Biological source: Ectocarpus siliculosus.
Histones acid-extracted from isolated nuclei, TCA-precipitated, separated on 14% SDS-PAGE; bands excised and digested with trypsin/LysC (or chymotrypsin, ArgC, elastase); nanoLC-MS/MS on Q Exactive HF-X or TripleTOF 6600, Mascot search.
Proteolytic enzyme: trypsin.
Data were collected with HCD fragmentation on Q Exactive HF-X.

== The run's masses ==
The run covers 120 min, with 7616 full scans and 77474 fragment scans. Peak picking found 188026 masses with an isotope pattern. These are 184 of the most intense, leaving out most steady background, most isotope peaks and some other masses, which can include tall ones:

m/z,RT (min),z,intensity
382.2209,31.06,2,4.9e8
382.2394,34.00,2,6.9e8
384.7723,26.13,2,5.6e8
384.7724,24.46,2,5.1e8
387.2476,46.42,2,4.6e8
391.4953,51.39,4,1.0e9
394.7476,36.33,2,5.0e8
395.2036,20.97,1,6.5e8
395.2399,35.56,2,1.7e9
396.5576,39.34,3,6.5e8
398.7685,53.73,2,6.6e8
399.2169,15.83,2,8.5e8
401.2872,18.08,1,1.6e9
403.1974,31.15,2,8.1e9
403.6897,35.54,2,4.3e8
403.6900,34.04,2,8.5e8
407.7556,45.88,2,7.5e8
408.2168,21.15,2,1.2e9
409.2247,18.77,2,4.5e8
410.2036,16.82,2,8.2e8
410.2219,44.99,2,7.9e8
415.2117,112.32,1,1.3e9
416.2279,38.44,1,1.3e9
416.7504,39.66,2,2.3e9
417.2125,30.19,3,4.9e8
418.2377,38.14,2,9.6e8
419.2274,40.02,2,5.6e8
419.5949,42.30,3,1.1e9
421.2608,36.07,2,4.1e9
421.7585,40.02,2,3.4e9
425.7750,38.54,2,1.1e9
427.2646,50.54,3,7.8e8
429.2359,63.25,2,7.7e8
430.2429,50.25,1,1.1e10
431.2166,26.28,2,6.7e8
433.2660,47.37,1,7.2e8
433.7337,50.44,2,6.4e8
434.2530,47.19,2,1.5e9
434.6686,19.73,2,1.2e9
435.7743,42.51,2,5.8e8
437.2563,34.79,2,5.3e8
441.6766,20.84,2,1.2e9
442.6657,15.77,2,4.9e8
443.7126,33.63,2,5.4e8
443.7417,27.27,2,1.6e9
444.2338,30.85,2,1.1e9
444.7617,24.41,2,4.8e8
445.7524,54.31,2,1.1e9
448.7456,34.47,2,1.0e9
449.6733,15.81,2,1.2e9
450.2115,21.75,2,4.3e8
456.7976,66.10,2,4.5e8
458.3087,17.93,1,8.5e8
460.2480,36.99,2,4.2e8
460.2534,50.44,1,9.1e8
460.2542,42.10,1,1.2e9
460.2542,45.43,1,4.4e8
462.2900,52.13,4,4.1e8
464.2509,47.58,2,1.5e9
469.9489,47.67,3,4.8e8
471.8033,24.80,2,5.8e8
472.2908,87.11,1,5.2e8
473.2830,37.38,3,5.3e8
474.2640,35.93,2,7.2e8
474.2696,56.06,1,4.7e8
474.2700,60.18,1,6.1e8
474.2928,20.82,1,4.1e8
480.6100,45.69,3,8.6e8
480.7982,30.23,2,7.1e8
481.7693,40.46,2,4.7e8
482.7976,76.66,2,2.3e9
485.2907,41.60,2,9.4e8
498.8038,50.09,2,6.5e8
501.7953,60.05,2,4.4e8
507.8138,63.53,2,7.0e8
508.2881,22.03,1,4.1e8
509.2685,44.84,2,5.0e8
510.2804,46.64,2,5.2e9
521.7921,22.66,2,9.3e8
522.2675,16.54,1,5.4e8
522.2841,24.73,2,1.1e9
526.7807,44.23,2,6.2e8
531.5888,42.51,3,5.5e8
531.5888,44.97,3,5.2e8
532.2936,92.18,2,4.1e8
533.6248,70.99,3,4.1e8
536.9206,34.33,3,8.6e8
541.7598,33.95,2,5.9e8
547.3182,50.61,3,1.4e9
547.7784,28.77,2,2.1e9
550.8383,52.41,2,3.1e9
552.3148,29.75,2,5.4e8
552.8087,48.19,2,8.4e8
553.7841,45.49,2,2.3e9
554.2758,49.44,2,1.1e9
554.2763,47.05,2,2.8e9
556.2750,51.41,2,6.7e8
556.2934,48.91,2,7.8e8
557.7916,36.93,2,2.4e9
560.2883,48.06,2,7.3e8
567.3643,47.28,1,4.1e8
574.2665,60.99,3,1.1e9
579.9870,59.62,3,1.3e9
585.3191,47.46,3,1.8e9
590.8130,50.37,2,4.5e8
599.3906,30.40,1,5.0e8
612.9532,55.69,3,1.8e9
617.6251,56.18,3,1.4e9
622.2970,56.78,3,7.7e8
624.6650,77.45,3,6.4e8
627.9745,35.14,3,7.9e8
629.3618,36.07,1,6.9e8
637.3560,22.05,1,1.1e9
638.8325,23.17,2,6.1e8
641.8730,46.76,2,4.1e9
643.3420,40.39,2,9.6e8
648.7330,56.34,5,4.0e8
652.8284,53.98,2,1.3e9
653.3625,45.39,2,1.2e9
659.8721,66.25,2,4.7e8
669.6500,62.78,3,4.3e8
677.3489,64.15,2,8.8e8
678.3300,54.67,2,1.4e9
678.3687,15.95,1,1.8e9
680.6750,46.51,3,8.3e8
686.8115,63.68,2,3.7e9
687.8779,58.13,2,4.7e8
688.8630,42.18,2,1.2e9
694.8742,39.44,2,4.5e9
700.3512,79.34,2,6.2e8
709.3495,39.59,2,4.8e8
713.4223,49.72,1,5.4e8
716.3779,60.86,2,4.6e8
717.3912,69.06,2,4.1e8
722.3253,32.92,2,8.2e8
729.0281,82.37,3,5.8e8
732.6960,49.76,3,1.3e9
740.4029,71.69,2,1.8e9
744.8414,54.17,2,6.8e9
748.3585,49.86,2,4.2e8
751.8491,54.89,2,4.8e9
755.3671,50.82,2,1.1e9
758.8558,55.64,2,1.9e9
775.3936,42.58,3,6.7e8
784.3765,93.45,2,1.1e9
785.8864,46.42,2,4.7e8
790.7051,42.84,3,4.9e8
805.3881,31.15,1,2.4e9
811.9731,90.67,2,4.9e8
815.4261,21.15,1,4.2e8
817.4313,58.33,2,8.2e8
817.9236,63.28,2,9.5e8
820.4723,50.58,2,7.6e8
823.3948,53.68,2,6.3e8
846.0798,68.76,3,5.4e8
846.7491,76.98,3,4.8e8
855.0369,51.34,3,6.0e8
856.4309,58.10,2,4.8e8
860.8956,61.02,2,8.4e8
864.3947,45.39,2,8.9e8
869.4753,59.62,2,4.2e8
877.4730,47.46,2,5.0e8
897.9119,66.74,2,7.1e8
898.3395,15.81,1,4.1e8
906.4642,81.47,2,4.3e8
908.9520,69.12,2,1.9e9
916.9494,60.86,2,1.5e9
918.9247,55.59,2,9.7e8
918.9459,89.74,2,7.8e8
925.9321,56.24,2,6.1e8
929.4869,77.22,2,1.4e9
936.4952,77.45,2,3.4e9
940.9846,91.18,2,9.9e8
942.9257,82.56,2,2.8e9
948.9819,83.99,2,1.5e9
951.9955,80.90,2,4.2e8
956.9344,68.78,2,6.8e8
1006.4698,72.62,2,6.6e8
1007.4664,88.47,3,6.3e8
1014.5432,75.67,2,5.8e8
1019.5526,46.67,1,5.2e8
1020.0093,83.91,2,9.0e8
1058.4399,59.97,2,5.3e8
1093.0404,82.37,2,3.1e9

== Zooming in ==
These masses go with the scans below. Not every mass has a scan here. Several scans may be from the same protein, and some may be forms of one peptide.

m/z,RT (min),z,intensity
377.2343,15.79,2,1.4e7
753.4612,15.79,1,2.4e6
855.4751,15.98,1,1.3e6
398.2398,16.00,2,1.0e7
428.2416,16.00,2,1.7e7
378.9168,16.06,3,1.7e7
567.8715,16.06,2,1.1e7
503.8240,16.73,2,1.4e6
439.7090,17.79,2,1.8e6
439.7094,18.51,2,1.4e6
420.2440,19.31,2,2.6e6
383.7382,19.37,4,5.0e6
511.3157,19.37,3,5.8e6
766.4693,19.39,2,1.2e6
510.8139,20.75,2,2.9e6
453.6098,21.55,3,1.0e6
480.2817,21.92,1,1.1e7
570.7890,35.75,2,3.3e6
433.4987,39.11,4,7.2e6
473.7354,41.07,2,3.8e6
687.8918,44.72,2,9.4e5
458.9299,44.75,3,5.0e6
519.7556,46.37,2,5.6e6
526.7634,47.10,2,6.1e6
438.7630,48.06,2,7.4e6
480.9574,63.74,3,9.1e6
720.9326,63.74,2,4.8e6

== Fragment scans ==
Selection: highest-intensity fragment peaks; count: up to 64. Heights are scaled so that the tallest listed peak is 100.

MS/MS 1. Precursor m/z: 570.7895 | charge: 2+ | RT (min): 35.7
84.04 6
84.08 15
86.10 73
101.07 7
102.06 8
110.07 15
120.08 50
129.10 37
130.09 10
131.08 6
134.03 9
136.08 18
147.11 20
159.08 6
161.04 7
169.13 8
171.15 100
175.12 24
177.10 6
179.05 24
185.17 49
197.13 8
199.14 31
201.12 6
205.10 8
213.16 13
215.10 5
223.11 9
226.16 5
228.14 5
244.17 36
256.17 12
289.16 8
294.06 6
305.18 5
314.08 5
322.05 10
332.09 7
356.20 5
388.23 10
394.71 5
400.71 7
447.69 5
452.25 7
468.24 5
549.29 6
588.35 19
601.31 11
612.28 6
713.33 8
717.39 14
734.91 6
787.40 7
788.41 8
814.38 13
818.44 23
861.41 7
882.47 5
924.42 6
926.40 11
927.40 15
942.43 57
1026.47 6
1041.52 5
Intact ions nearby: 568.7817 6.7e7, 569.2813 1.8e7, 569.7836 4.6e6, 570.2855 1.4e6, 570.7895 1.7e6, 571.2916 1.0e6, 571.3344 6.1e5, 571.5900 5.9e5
Peak assignments:
147.11,y1+
305.18,y3+
452.25,y4+
612.28,y5+
713.33,y6+
814.38,y7+
942.43,y9+
199.14,b2+
256.17,b3+
129.10,y1-H2O+
130.09,y1-NH3+
924.42,y9-H2O+
171.15,a2+
228.14,VGA internal
84.08,imm. K-NH3
120.08,imm. F
Candidates: {"VVGATTC[Carbamidomethyl]FGTK": "firm, 99%"}
Source protein: Uncharacterized protein (Esi_0231_0015, D7FSC2)

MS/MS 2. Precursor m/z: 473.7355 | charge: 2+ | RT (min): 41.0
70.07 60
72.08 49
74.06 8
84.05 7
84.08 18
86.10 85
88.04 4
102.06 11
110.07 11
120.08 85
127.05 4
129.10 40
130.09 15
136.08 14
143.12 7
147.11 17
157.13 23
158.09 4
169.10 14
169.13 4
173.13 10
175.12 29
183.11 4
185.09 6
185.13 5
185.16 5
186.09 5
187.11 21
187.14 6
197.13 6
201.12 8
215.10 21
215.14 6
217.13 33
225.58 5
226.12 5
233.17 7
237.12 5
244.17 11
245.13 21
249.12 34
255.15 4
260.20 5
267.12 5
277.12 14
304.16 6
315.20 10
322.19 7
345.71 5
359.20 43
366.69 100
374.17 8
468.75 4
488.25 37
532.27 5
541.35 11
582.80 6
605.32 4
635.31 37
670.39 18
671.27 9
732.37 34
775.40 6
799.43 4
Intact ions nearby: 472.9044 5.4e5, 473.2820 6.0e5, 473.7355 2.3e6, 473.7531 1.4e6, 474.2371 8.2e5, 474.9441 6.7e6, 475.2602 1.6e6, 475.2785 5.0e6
Peak assignments:
175.12,y1+
359.20,y3+
488.25,y4+
635.31,y5+
732.37,y6+
366.69,y6++
215.10,b2+
158.09,y1-NH3+
187.11,a2+
185.09,PS internal
217.13,PF-CO internal
245.13,PF internal
249.12,FE-CO internal
277.12,FE internal
374.17,PFE internal
70.07,imm. P
72.08,imm. V
84.05,imm. E-H2O
88.04,imm. D
102.06,imm. E
120.08,imm. F
Candidates: {"VDPFEPSR": "firm, 98%"}
Source protein: Uncharacterized protein (Esi_0231_0015, D7FSC2)

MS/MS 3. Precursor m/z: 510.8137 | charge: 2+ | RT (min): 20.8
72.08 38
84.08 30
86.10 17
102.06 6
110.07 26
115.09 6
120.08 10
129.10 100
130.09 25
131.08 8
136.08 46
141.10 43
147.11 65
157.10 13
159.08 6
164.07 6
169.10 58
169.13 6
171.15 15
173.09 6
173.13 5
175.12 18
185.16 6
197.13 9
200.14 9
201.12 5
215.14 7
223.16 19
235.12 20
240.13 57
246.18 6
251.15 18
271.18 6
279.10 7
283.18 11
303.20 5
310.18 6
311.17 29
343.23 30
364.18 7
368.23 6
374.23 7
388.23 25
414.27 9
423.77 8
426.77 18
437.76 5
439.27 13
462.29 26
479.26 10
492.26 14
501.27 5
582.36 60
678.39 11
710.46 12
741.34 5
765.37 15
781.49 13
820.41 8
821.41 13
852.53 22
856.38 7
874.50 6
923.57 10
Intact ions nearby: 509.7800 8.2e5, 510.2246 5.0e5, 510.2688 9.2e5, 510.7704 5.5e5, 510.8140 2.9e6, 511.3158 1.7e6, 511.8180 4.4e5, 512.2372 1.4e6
Peak assignments:
147.11,y1+
246.18,y2+
343.23,y3+
414.27,y4+
582.36,y6+
710.46,y7+
781.49,y8+
852.53,y9+
426.77,y9++
923.57,y10+
462.29,y10++
169.10,b2+
240.13,b3+
311.17,b4+
439.27,b5+
678.39,b8+
388.23,b9++
437.76,b10++
129.10,y1-H2O+
130.09,y1-NH3+
141.10,a2+
283.18,a4+
169.13,PV-CO internal
197.13,PV internal
200.14,AK internal
271.18,AAK internal
368.23,AAKP internal
72.08,imm. V
84.08,imm. K-NH3
Candidates: {"PAAAKPAAPVK": "firm, 99%"}
Source protein: Uncharacterized protein (Esi_0231_0015, D7FSC2)

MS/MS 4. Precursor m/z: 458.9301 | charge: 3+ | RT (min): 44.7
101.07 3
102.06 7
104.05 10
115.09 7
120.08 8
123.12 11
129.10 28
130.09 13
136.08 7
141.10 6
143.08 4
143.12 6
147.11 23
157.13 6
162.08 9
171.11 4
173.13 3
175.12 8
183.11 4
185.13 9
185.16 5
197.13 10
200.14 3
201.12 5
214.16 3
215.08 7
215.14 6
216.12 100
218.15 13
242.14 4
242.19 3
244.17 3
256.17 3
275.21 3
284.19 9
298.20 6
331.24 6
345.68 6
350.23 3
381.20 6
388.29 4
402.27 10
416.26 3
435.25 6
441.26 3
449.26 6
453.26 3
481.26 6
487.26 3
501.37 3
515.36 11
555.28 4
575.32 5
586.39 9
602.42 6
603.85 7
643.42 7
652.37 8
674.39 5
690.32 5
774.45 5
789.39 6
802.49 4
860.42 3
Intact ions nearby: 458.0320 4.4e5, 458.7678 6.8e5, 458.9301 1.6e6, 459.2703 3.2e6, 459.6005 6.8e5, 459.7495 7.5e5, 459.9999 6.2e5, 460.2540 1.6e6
Peak assignments:
147.11,y1+
218.15,y2+
331.24,y3+
402.27,y4+
515.36,y5+
586.39,y6+
603.85,y11++
652.37,y12++
435.25,y12+++
690.32,b6+
789.39,b7+
860.42,b8+
487.26,b9++
129.10,y1-H2O+
130.09,y1-NH3+
200.14,y2-H2O+
201.12,y2-NH3+
141.10,a2+
256.17,AIA internal
136.08,imm. Y
Candidates: {"APYRDSVAIALAK": "firm, 99%"}
Source protein: Uncharacterized protein (Esi_0231_0015, D7FSC2)

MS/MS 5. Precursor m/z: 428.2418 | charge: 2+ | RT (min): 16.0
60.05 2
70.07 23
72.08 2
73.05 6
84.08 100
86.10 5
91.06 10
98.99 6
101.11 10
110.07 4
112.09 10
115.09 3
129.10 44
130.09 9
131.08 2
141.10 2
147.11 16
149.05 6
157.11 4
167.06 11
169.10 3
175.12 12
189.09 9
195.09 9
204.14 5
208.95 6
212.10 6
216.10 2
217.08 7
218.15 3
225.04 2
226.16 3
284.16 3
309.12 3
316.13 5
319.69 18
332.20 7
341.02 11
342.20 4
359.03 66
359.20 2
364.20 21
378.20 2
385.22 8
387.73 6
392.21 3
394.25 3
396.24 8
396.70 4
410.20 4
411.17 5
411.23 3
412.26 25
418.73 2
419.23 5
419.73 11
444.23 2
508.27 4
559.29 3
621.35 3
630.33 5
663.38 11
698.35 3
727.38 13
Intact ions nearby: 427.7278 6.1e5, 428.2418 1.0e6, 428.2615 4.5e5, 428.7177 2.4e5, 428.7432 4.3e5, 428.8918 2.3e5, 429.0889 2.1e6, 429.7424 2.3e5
Peak assignments:
147.11,y1+
218.15,y2+
412.26,y4+
559.29,y5+
630.33,y6+
727.38,y7+
364.20,y7++
226.16,b2+
444.23,b4+
129.10,y1-H2O+
130.09,y1-NH3+
394.25,y4-H2O+
663.38,y7-CH4SO+
332.20,y7-CH4SO++
101.11,a1+
396.24,parent-CH4SO++
419.73,parent-NH3++
316.13,PAM[Oxidation] internal
70.07,imm. P
84.08,imm. K-NH3
Candidates: {"KPAM[Oxidation]PPAK": "firm, 99%"}
Source protein: Uncharacterized protein (Esi_0231_0015, D7FSC2)

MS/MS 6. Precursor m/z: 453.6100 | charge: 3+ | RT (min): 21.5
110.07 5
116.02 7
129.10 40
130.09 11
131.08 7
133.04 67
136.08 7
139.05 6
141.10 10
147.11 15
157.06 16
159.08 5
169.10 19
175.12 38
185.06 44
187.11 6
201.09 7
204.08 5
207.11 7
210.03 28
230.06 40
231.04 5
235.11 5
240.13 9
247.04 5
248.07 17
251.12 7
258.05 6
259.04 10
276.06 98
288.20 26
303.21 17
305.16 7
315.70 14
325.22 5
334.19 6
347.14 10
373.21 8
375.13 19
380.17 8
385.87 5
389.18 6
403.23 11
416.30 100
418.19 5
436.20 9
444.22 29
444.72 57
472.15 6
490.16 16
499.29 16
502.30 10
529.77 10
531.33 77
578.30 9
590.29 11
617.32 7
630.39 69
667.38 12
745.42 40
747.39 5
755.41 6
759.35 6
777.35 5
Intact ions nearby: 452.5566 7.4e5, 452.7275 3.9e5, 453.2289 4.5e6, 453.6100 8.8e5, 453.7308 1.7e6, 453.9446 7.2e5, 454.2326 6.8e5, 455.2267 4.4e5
Peak assignments:
147.11,y1+
499.29,y5+
667.38,y7+
334.19,y7++
169.10,b2+
240.13,b3+
129.10,y1-H2O+
130.09,y1-NH3+
141.10,a2+
Candidates: {"PAAPVKKPAPPASK": "fair, 65%"}
Source protein: Uncharacterized protein (Esi_0231_0015, D7FSC2), if the peptide is right

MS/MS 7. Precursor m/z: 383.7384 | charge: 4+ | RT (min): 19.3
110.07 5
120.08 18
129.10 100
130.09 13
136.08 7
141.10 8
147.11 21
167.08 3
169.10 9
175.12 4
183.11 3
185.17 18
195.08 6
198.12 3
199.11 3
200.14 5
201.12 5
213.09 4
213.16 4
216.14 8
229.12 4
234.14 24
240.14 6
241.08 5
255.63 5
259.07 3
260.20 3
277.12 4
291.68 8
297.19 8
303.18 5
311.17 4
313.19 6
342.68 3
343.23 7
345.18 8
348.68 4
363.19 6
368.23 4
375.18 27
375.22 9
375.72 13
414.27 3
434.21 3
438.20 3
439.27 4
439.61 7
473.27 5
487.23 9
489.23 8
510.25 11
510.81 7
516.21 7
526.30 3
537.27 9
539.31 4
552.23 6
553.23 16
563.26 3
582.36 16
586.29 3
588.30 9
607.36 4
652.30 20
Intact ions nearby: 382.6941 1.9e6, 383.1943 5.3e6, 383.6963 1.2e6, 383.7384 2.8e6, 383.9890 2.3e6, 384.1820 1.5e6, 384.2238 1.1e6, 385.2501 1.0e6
Compared with scan 3, the neutral mass is about 511.31 Da heavier. Recurring here: that scan's y1+, y3+, y4+ and y6+.
Peak assignments:
147.11,y1+
343.23,y3+
414.27,y4+
582.36,y6+
291.68,y6++
510.81,y11++
439.61,y14+++
216.14,b2+
313.19,b3+
129.10,y1-H2O+
130.09,y1-NH3+
198.12,b2-H2O+
199.11,b2-NH3+
Candidates: {"SKPAKPAAAKPAAPVK": "good, 90%"}
Source protein: Uncharacterized protein (Esi_0231_0015, D7FSC2)

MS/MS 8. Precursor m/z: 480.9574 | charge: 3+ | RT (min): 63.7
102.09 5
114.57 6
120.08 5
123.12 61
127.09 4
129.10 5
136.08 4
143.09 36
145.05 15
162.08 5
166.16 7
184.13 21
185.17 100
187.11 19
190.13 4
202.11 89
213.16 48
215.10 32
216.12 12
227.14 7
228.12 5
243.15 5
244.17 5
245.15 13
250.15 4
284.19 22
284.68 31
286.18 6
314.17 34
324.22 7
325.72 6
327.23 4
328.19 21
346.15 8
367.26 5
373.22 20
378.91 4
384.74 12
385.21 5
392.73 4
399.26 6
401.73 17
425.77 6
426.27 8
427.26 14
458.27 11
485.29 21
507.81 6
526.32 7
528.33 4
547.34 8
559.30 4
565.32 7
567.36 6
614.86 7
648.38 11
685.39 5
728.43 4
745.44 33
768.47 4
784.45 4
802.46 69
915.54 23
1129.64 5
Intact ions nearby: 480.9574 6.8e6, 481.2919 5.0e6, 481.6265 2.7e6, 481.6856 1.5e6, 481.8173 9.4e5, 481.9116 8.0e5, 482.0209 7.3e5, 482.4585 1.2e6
Peak assignments:
244.17,y2+
547.34,y4+
648.38,y5+
745.44,y6+
373.22,y6++
802.46,y7+
401.73,y7++
915.54,y8+
458.27,y8++
507.81,y9++
1129.64,y10+
565.32,y10++
614.86,y11++
213.16,b2+
427.26,b4+
526.32,b5+
129.10,y1-H2O+
227.14,y2-NH3+
784.45,y7-H2O+
392.73,y7-H2O++
185.17,a2+
399.26,a4+
187.11,VD-CO internal
215.10,VD internal
314.17,VDV internal
328.19,LVD internal
385.21,DVLG internal
120.08,imm. F
Candidates: {"VLVDVLGPTFRPK": "firm, 99%"}
Source protein: Uncharacterized protein (Esi_0231_0015, D7FSC2)

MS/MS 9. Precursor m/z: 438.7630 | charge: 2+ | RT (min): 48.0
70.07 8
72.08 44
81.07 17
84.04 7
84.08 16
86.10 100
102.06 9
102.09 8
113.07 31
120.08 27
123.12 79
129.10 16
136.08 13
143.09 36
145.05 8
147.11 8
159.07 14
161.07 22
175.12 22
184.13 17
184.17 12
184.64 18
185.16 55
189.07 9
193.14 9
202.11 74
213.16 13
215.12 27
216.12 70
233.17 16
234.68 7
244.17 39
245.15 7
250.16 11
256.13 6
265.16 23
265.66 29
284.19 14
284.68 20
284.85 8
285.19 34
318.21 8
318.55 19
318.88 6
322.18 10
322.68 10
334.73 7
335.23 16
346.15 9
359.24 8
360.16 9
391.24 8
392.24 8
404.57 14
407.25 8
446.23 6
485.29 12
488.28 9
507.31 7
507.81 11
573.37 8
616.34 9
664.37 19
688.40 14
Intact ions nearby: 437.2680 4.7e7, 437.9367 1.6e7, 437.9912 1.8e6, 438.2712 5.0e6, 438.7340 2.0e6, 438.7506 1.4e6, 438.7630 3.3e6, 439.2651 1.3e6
Peak assignments:
147.11,y1+
244.17,y2+
391.24,y3+
664.37,y6+
213.16,b2+
129.10,y1-H2O+
185.16,a2+
70.07,imm. P
72.08,imm. V
84.08,imm. K-NH3
86.10,imm. L/I
120.08,imm. F
Candidates: {"VLSSVFPK": "good, 95%"}
Source protein: Uncharacterized protein (Esi_0231_0015, D7FSC2)

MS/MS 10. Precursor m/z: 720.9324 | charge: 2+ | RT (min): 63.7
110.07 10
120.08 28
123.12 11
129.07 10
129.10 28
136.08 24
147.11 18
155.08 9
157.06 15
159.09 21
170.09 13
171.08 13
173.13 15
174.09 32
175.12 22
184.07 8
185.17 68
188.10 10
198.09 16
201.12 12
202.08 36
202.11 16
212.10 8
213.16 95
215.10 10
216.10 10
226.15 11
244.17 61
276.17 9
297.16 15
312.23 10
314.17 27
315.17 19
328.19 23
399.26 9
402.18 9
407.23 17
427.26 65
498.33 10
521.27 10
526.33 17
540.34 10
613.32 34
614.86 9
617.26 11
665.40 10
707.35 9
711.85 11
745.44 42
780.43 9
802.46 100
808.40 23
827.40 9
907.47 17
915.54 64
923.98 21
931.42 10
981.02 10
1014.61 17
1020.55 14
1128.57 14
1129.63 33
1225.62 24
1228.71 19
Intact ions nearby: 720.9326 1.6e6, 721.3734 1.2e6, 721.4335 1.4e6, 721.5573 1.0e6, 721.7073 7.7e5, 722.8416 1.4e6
Same neutral mass as scan 8, at another charge and at about the same time. The peaks in common include scan 8's b4+, b5+, y2+, y6+, y7+, y8+, y10+ and y11++.
Peak assignments:
147.11,y1+
244.17,y2+
745.44,y6+
802.46,y7+
915.54,y8+
1014.61,y9+
1129.63,y10+
1228.71,y11+
614.86,y11++
213.16,b2+
312.23,b3+
427.26,b4+
526.33,b5+
129.10,y1-H2O+
226.15,y2-H2O+
185.17,a2+
399.26,a4+
498.33,a5+
155.08,GP internal
215.10,VD internal
314.17,VDV internal
328.19,LVD internal
120.08,imm. F
Candidates: {"VLVDVLGPTFRPK": "firm, 99%"}
Source protein: Uncharacterized protein (Esi_0231_0015, D7FSC2)
Likely also present: NSLGSSNRDPILVTWNYPK (3+), giving b2+ 202.08, b3+ 315.17, y3+ 407.23, y4+ 521.27, y5+ 707.35, y6+ 808.40, y7+ 907.47, b9+ 931.42, y8+ 1020.55

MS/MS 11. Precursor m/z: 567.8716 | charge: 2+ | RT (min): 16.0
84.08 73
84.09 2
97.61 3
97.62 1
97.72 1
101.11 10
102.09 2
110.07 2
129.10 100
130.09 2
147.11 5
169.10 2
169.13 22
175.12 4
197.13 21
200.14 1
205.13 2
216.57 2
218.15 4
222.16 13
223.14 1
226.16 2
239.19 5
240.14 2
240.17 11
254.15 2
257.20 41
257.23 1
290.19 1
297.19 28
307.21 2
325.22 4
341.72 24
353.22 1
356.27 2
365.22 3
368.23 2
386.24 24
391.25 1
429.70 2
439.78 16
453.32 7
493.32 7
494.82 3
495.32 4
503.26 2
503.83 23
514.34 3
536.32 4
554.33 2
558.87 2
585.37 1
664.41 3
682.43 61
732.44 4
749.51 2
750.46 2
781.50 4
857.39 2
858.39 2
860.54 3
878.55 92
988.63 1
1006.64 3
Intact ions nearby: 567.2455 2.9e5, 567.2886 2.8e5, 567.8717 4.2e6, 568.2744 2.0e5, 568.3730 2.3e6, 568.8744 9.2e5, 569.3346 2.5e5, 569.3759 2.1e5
Peak assignments:
147.11,y1+
218.15,y2+
386.24,y4+
514.34,y5+
585.37,y6+
682.43,y7+
341.72,y7++
781.50,y8+
391.25,y8++
878.55,y9+
439.78,y9++
1006.64,y10+
503.83,y10++
257.20,b2+
453.32,b4+
749.51,b7+
988.63,b10+
494.82,b10++
129.10,y1-H2O+
130.09,y1-NH3+
200.14,y2-H2O+
368.23,y4-H2O+
495.32,y10-NH3++
239.19,b2-H2O+
240.17,b2-NH3+
101.11,a1+
558.87,parent-H2O++
169.10,PA internal
169.13,PV-CO internal
197.13,PV internal
226.16,KP internal
240.14,PAA internal
297.19,PAK internal
325.22,KPV internal
365.22,PVPA internal
493.32,PVPAK internal
536.32,PAKPAA internal
84.08,imm. K-NH3
Candidates: {"KKPVPAKPAAK": "firm, 99%"}
Source protein: Uncharacterized protein (Esi_0231_0015, D7FSC2)

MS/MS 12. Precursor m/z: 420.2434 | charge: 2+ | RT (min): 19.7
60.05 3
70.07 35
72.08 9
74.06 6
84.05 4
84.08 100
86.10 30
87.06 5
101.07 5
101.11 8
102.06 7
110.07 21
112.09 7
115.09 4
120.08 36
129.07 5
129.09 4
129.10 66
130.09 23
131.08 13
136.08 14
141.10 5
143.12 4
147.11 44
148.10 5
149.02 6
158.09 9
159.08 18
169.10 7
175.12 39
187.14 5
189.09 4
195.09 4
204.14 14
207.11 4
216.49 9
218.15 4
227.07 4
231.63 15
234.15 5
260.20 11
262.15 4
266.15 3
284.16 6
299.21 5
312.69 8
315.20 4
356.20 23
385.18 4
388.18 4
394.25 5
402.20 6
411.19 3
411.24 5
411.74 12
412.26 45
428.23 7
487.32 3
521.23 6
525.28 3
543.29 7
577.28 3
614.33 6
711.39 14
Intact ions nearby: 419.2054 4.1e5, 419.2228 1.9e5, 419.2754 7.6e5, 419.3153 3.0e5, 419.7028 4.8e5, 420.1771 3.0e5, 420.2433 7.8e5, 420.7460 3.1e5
Compared with scan 5, this peptide measures about 16.00 Da lighter. Shared peaks include that scan's y1+, y2+ and y4+. Shifted by that mass, divided by the ion's charge: scan 5's b4+ to 428.23, y5+ to 543.29, y6+ to 614.33, y7+ to 711.39, y7++ to 356.20.
Peak assignments:
147.11,y1+
218.15,y2+
315.20,y3+
412.26,y4+
543.29,y5+
614.33,y6+
711.39,y7+
356.20,y7++
428.23,b4+
525.28,b5+
129.10,y1-H2O+
130.09,y1-NH3+
394.25,y4-H2O+
101.11,a1+
411.24,parent-H2O++
411.74,parent-NH3++
266.15,PPA internal
70.07,imm. P
84.08,imm. K-NH3
Candidates: {"KPAMPPAK": "firm, 99%"}
Source protein: Uncharacterized protein (Esi_0231_0015, D7FSC2)

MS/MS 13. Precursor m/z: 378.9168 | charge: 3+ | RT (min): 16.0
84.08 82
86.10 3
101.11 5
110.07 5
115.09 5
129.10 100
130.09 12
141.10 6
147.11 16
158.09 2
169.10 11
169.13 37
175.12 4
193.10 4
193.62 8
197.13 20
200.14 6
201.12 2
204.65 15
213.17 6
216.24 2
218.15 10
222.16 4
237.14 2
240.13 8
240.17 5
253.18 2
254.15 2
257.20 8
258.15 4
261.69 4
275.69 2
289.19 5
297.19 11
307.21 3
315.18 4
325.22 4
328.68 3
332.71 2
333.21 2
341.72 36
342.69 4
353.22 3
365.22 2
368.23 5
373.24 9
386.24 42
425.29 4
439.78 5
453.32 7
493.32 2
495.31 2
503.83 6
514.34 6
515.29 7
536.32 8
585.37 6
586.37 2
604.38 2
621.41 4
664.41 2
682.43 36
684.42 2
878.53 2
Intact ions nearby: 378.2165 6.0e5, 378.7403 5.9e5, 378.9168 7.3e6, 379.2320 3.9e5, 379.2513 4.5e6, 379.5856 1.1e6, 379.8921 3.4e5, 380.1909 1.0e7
Same neutral mass as scan 11, in a different charge state and at about the same time. Shared peaks include that scan's y2+, y4+, y5+, y6+, y7+, y7++, y9++ and y10++.
Peak assignments:
147.11,y1+
218.15,y2+
289.19,y3+
386.24,y4+
193.62,y4++
514.34,y5+
585.37,y6+
682.43,y7+
341.72,y7++
439.78,y9++
503.83,y10++
257.20,b2+
129.10,b2++
453.32,b4+
275.69,b5++
621.41,b6+
130.09,y1-NH3+
200.14,y2-H2O+
201.12,y2-NH3+
368.23,y4-H2O+
495.31,y10-NH3++
240.17,b2-NH3+
604.38,b6-NH3+
101.11,a1+
373.24,parent-NH3+++
141.10,PA-CO internal
169.10,PA internal
169.13,PV-CO internal
197.13,PV internal
240.13,PAA internal
297.19,PAK internal
325.22,KPV internal
365.22,PVPA internal
493.32,PVPAK internal
536.32,PAKPAA internal
84.08,imm. K-NH3
Candidates: {"KKPVPAKPAAK": "firm, 99%"}
Source protein: Uncharacterized protein (Esi_0231_0015, D7FSC2)

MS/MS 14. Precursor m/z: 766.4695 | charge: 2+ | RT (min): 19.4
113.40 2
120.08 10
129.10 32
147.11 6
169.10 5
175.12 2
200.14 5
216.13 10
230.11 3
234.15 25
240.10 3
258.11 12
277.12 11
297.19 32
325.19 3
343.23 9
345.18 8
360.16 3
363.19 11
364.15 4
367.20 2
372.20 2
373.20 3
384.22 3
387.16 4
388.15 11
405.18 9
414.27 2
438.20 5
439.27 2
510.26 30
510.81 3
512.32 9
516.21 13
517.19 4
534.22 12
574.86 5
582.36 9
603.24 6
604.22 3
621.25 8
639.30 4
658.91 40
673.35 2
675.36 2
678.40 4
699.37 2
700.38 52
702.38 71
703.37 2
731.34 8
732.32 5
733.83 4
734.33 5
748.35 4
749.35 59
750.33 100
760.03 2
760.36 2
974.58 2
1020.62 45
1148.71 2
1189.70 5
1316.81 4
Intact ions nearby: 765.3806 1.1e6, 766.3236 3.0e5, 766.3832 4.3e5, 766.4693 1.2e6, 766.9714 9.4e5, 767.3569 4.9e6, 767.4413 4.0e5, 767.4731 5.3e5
Same neutral mass as scan 7, in a different charge state and at about the same time. Shared peaks include scan 7's b2+, y1+, y3+, y4+, y6+ and y11++.
Peak assignments:
147.11,y1+
343.23,y3+
414.27,y4+
582.36,y6+
1020.62,y11+
510.81,y11++
1148.71,y12+
574.86,y12++
1316.81,y14+
658.91,y14++
216.13,b2+
384.22,b4+
512.32,b5+
1189.70,b13+
129.10,y1-H2O+
367.20,b4-NH3+
297.19,KPA internal
439.27,PAAAK internal
Candidates: {"SKPAKPAAAKPAAPVK": "good, 90%"}
Source protein: Uncharacterized protein (Esi_0231_0015, D7FSC2)

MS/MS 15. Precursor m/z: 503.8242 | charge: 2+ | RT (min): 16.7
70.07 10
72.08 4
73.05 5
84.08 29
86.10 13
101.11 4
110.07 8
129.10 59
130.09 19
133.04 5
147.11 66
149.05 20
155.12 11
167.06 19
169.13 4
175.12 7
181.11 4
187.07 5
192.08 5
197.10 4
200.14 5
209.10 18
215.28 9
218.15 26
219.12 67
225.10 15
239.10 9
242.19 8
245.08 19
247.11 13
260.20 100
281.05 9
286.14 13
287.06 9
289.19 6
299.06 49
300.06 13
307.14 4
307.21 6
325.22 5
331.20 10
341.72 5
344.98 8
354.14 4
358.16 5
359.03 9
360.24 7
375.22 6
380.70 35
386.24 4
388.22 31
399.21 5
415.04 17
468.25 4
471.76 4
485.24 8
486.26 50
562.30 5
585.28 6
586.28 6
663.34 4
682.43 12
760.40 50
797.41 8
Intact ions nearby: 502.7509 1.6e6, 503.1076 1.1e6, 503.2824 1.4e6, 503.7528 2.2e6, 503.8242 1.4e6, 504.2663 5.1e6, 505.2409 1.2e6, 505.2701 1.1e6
Compared with scan 13, the neutral mass is about 128.09 Da lighter. Recurring here: scan 13's y1+, y2+, y3+, y4+, y7+ and y7++. Moved by the same mass: scan 13's b4+ to 325.22 (b3+ here).
Peak assignments:
147.11,y1+
218.15,y2+
289.19,y3+
386.24,y4+
682.43,y7+
341.72,y7++
325.22,b3+
129.10,y1-H2O+
130.09,y1-NH3+
200.14,y2-H2O+
307.21,b3-H2O+
101.11,a1+
70.07,imm. P
72.08,imm. V
84.08,imm. K-NH3
Candidates: {"KPVPAKPAAK": "firm, 99%"}
Source protein: Uncharacterized protein (Esi_0231_0015, D7FSC2)

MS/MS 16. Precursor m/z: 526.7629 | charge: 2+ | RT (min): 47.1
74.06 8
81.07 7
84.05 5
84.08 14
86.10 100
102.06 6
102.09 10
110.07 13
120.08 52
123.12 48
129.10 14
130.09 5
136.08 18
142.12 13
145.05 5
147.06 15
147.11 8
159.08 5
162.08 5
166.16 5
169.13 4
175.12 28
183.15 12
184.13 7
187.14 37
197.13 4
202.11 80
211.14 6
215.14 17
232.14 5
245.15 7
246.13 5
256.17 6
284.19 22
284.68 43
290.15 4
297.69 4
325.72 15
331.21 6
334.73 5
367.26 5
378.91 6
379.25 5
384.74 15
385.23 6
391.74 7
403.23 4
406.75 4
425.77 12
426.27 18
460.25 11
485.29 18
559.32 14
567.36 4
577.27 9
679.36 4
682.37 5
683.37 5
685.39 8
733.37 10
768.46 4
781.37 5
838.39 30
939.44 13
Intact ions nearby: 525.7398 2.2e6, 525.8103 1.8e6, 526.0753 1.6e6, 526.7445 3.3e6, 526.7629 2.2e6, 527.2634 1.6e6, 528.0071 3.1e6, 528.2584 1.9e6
Peak assignments:
175.12,y1+
290.15,y2+
403.23,y3+
577.27,y4+
781.37,y6+
838.39,y7+
939.44,y8+
215.14,b2+
197.13,b2-H2O+
187.14,a2+
74.06,imm. T
86.10,imm. L/I
120.08,imm. F
Candidates: {"ITGGFC[Propionamide]IDR": "good, 90%"}
Source protein: Uncharacterized protein (Esi_0231_0015, D7FSC2)

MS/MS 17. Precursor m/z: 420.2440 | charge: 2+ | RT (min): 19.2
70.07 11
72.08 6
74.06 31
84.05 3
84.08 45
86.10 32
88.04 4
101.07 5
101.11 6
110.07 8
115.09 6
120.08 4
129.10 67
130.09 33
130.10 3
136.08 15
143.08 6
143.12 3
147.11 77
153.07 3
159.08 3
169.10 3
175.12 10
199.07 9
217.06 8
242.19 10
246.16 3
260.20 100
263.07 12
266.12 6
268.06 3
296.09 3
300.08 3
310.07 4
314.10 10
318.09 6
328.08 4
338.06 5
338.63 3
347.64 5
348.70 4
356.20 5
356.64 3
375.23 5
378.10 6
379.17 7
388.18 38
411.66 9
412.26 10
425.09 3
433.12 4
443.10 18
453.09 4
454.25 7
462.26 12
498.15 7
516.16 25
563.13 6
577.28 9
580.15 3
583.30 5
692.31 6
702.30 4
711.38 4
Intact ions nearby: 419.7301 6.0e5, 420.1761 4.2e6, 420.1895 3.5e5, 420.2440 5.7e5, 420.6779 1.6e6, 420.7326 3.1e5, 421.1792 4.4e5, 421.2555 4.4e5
Same precursor as scan 12 and at about the same time. Shared peaks include that scan's y1+, y4+, y7+ and y7++.
Peak assignments:
147.11,y1+
412.26,y4+
711.38,y7+
356.20,y7++
129.10,y1-H2O+
130.09,y1-NH3+
101.11,a1+
70.07,imm. P
84.08,imm. K-NH3
130.10,y1-H2O+ 13C
Candidates: {"KPAMPPAK": "good, 90%"}
Source protein: Uncharacterized protein (Esi_0231_0015, D7FSC2)
Likely also present: M[Oxidation]DDSDLK (2+), giving y2+ 260.20, b2+ 263.07, b3+ 378.10, y4+ 462.26, y5+ 577.28, b5+ 580.15, y6+ 692.31

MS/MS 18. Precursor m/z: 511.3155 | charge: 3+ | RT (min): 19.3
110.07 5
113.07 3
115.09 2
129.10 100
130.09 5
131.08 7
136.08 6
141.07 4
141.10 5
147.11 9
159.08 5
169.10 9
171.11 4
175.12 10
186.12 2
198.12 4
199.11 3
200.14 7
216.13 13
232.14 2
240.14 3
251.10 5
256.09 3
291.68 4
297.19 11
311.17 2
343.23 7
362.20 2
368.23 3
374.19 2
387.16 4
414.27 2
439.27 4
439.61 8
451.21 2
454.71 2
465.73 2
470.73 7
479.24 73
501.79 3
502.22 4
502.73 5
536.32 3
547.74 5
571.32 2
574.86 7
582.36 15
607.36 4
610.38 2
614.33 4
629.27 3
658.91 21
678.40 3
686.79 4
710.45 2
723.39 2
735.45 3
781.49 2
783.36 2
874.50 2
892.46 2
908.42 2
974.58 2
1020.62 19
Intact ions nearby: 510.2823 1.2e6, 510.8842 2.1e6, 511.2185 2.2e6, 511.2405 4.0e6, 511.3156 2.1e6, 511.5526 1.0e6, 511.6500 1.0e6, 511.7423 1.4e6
Same neutral mass as scan 7, at another charge and at about the same time. The peaks in common include that scan's b2+, y1+, y3+, y4+, y6+, y6++ and y14+++.
Peak assignments:
147.11,y1+
343.23,y3+
414.27,y4+
582.36,y6+
291.68,y6++
710.45,y7+
781.49,y8+
1020.62,y11+
574.86,y12++
610.38,y13++
658.91,y14++
439.61,y14+++
216.13,b2+
129.10,y1-H2O+
130.09,y1-NH3+
198.12,b2-H2O+
199.11,b2-NH3+
240.14,PAA internal
297.19,KPA internal
311.17,PAAA internal
368.23,AKPA internal
439.27,PAAAK internal
536.32,PAKPAA internal
Candidates: {"SKPAKPAAAKPAAPVK": "firm, 99%"}
Source protein: Uncharacterized protein (Esi_0231_0015, D7FSC2)

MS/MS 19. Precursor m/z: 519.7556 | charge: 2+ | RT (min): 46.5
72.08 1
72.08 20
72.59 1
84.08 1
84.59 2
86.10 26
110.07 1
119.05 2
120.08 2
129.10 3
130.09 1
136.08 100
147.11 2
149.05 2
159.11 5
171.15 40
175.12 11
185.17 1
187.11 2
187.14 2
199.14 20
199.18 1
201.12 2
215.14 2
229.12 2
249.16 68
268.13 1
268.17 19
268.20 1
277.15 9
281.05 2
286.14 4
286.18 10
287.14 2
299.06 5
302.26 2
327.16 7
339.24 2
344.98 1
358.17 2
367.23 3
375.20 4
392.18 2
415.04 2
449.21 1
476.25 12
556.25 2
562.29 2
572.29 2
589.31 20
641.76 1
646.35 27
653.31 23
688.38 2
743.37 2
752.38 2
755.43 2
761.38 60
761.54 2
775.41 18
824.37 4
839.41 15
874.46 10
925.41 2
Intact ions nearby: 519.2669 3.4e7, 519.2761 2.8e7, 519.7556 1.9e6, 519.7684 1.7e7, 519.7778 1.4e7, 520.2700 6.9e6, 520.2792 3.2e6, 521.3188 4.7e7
Peak assignments:
175.12,y1+
824.37,y7+
925.41,y8+
215.14,b2+
476.25,b5+
187.14,a2+
86.10,imm. L/I
120.08,imm. F
Candidates: {"ITGGFC[Carbamidomethyl]IDR": "speculative, 30%"}
Source protein: Uncharacterized protein (Esi_0231_0015, D7FSC2), if the peptide is right
Likely also present: YLDGLTAER (2+), giving b2+ 277.15, y3+ 375.20, b3+ 392.18, b4+ 449.21, b5+ 562.29, y6+ 646.35, y7+ 761.38, y8+ 874.46

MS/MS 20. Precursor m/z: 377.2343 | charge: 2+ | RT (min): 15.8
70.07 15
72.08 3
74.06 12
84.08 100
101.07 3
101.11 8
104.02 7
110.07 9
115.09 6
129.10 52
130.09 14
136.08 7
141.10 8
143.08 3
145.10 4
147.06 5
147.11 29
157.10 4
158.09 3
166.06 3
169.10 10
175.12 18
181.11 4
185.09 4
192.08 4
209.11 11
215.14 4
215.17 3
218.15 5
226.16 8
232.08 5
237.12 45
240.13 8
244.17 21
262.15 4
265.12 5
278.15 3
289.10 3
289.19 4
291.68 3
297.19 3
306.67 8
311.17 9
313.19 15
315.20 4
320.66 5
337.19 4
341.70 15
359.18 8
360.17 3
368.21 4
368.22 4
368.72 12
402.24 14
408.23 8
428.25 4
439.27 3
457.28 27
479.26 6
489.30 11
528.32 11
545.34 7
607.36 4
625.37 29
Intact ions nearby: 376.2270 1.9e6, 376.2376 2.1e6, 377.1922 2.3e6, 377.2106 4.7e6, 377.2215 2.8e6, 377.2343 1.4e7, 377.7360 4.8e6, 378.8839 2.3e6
Peak assignments:
147.11,y1+
218.15,y2+
289.19,y3+
457.28,y5+
528.32,y6+
625.37,y7+
313.19,y7++
226.16,b2+
297.19,b3+
607.36,b7+
129.10,y1-H2O+
130.09,y1-NH3+
101.11,a1+
368.72,parent-NH3++
240.13,APA internal
311.17,APAA internal
337.19,PAPA internal
408.23,PAPAA internal
479.26,PAPAAA internal
70.07,imm. P
84.08,imm. K-NH3
Candidates: {"KPAPAAAK": "good, 85%", "KPAAAPAK": "speculative, 15%"}
Source protein: Uncharacterized protein (Esi_0231_0015, D7FSC2)

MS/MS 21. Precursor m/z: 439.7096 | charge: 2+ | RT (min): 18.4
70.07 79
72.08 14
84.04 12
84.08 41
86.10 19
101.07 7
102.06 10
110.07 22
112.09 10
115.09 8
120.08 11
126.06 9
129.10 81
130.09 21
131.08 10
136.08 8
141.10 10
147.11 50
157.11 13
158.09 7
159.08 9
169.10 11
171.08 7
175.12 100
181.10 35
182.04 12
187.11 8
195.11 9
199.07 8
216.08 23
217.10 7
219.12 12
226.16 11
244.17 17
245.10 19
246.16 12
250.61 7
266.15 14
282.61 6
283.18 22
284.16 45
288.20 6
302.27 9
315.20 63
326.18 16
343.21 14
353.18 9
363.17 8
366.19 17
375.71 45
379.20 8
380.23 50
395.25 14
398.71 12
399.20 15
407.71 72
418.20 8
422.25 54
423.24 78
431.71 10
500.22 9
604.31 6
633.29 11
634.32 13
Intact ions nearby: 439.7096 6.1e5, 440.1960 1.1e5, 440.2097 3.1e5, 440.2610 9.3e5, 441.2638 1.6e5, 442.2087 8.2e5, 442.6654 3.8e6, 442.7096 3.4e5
Peak assignments:
147.11,y1+
315.20,y3+
634.32,y6+
366.19,y7++
245.10,b2+
129.10,y1-H2O+
130.09,y1-NH3+
181.10,b2-CH4SO+
353.18,b4-CH4SO+
500.22,b5-CH4SO+
217.10,a2+
407.71,parent-CH4SO++
70.07,imm. P
84.08,imm. K-NH3
Candidates: {"M[Oxidation]PTAM[Oxidation]PAK": "firm, 99%"}
Source protein: Uncharacterized protein (Esi_0231_0015, D7FSC2)

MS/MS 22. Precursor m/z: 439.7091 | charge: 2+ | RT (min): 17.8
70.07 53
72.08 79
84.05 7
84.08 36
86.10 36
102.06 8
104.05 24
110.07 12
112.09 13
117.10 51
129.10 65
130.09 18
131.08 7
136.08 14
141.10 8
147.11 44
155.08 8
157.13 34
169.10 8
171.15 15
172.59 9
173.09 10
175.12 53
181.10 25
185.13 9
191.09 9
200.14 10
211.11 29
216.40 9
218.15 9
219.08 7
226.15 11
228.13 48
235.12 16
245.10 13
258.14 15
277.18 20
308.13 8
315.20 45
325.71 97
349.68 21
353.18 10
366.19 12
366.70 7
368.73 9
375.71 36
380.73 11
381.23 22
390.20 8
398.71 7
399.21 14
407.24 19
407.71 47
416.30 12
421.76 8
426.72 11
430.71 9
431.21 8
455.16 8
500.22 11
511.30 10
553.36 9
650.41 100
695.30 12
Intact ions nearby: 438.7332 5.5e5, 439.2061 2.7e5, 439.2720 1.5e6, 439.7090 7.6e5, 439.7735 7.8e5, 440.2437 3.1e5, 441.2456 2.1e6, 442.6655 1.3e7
The same precursor as scan 21. The peaks in common include scan 21's b2+, y1+, y3+ and y7++.
Peak assignments:
147.11,y1+
218.15,y2+
315.20,y3+
366.19,y7++
245.10,b2+
129.10,y1-H2O+
130.09,y1-NH3+
200.14,y2-H2O+
181.10,b2-CH4SO+
353.18,b4-CH4SO+
500.22,b5-CH4SO+
407.71,parent-CH4SO++
70.07,imm. P
84.08,imm. K-NH3
104.05,imm. M
Candidates: {"M[Oxidation]PTAM[Oxidation]PAK": "firm, 99%"}
Source protein: Uncharacterized protein (Esi_0231_0015, D7FSC2)

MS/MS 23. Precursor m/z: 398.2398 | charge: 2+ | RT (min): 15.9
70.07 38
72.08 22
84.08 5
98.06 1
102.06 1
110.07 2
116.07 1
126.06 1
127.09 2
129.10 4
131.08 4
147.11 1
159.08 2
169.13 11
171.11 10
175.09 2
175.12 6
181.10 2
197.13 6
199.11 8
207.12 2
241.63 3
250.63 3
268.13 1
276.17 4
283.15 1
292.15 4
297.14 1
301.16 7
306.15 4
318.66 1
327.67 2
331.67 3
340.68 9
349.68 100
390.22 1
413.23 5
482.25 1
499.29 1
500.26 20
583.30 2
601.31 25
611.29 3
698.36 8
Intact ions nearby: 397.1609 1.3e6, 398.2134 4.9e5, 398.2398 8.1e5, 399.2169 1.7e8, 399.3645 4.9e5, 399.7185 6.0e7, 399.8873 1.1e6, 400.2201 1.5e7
Peak assignments:
147.11,y1+
499.29,y5+
129.10,y1-H2O+
70.07,imm. P
84.08,imm. K-NH3
Candidates: {"KPAPPASK": "good, 90%"}
Source protein: Uncharacterized protein (Esi_0231_0015, D7FSC2)
Likely also present: VPTSHTR (2+), giving y1+ 175.12, b2+ 197.13, y2+ 276.17, y3+ 413.23, y4+ 500.26, y5+ 601.31, y6+ 698.36

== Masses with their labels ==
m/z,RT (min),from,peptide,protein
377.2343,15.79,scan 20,KPAPAAAK,Uncharacterized protein (D7FSC2)
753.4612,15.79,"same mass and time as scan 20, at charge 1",KPAPAAAK,Uncharacterized protein (D7FSC2)
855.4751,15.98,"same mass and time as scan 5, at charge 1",KPAM[Oxidation]PPAK,Uncharacterized protein (D7FSC2)
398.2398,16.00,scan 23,KPAPPASK,Uncharacterized protein (D7FSC2)
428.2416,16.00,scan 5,KPAM[Oxidation]PPAK,Uncharacterized protein (D7FSC2)
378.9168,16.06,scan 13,KKPVPAKPAAK,Uncharacterized protein (D7FSC2)
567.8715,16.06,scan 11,KKPVPAKPAAK,Uncharacterized protein (D7FSC2)
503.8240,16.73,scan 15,KPVPAKPAAK,Uncharacterized protein (D7FSC2)
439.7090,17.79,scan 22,M[Oxidation]PTAM[Oxidation]PAK,Uncharacterized protein (D7FSC2)
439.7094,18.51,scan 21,M[Oxidation]PTAM[Oxidation]PAK,Uncharacterized protein (D7FSC2)
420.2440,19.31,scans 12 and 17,KPAMPPAK,Uncharacterized protein (D7FSC2)
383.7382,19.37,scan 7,SKPAKPAAAKPAAPVK,Uncharacterized protein (D7FSC2)
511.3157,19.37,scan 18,SKPAKPAAAKPAAPVK,Uncharacterized protein (D7FSC2)
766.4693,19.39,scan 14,SKPAKPAAAKPAAPVK,Uncharacterized protein (D7FSC2)
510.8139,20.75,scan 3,PAAAKPAAPVK,Uncharacterized protein (D7FSC2)
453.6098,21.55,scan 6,PAAPVKKPAPPASK (uncertain),"Uncharacterized protein (D7FSC2), if the peptide is right"
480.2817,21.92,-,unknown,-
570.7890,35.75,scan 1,VVGATTC[Carbamidomethyl]FGTK,Uncharacterized protein (D7FSC2)
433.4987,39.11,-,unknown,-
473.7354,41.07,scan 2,VDPFEPSR,Uncharacterized protein (D7FSC2)
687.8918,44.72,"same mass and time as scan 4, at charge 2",APYRDSVAIALAK,Uncharacterized protein (D7FSC2)
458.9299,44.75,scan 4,APYRDSVAIALAK,Uncharacterized protein (D7FSC2)
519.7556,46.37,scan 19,ITGGFC[Carbamidomethyl]IDR (only a guess),"Uncharacterized protein (D7FSC2), if the peptide is right"
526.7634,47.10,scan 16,ITGGFC[Propionamide]IDR,Uncharacterized protein (D7FSC2)
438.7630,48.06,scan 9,VLSSVFPK,Uncharacterized protein (D7FSC2)
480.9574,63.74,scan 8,VLVDVLGPTFRPK,Uncharacterized protein (D7FSC2)
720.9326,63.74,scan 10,VLVDVLGPTFRPK,Uncharacterized protein (D7FSC2)

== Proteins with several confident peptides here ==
- Scans 1, 2, 3, 4, 5, 7, 8, 9, 10, 11, 12, 13, 14, 15, 16, 17, 18, 20, 21, 22 and 23: 14 peptides of Uncharacterized protein (Esi_0231_0015, D7FSC2). These scans cover residues 145-153, 186-198, 206-218, 280-287, 298-308, 381-388, 399-422, 442-449, 457-467 and 474-489 of its 693 residues. Scans 6 and 19 may belong here too.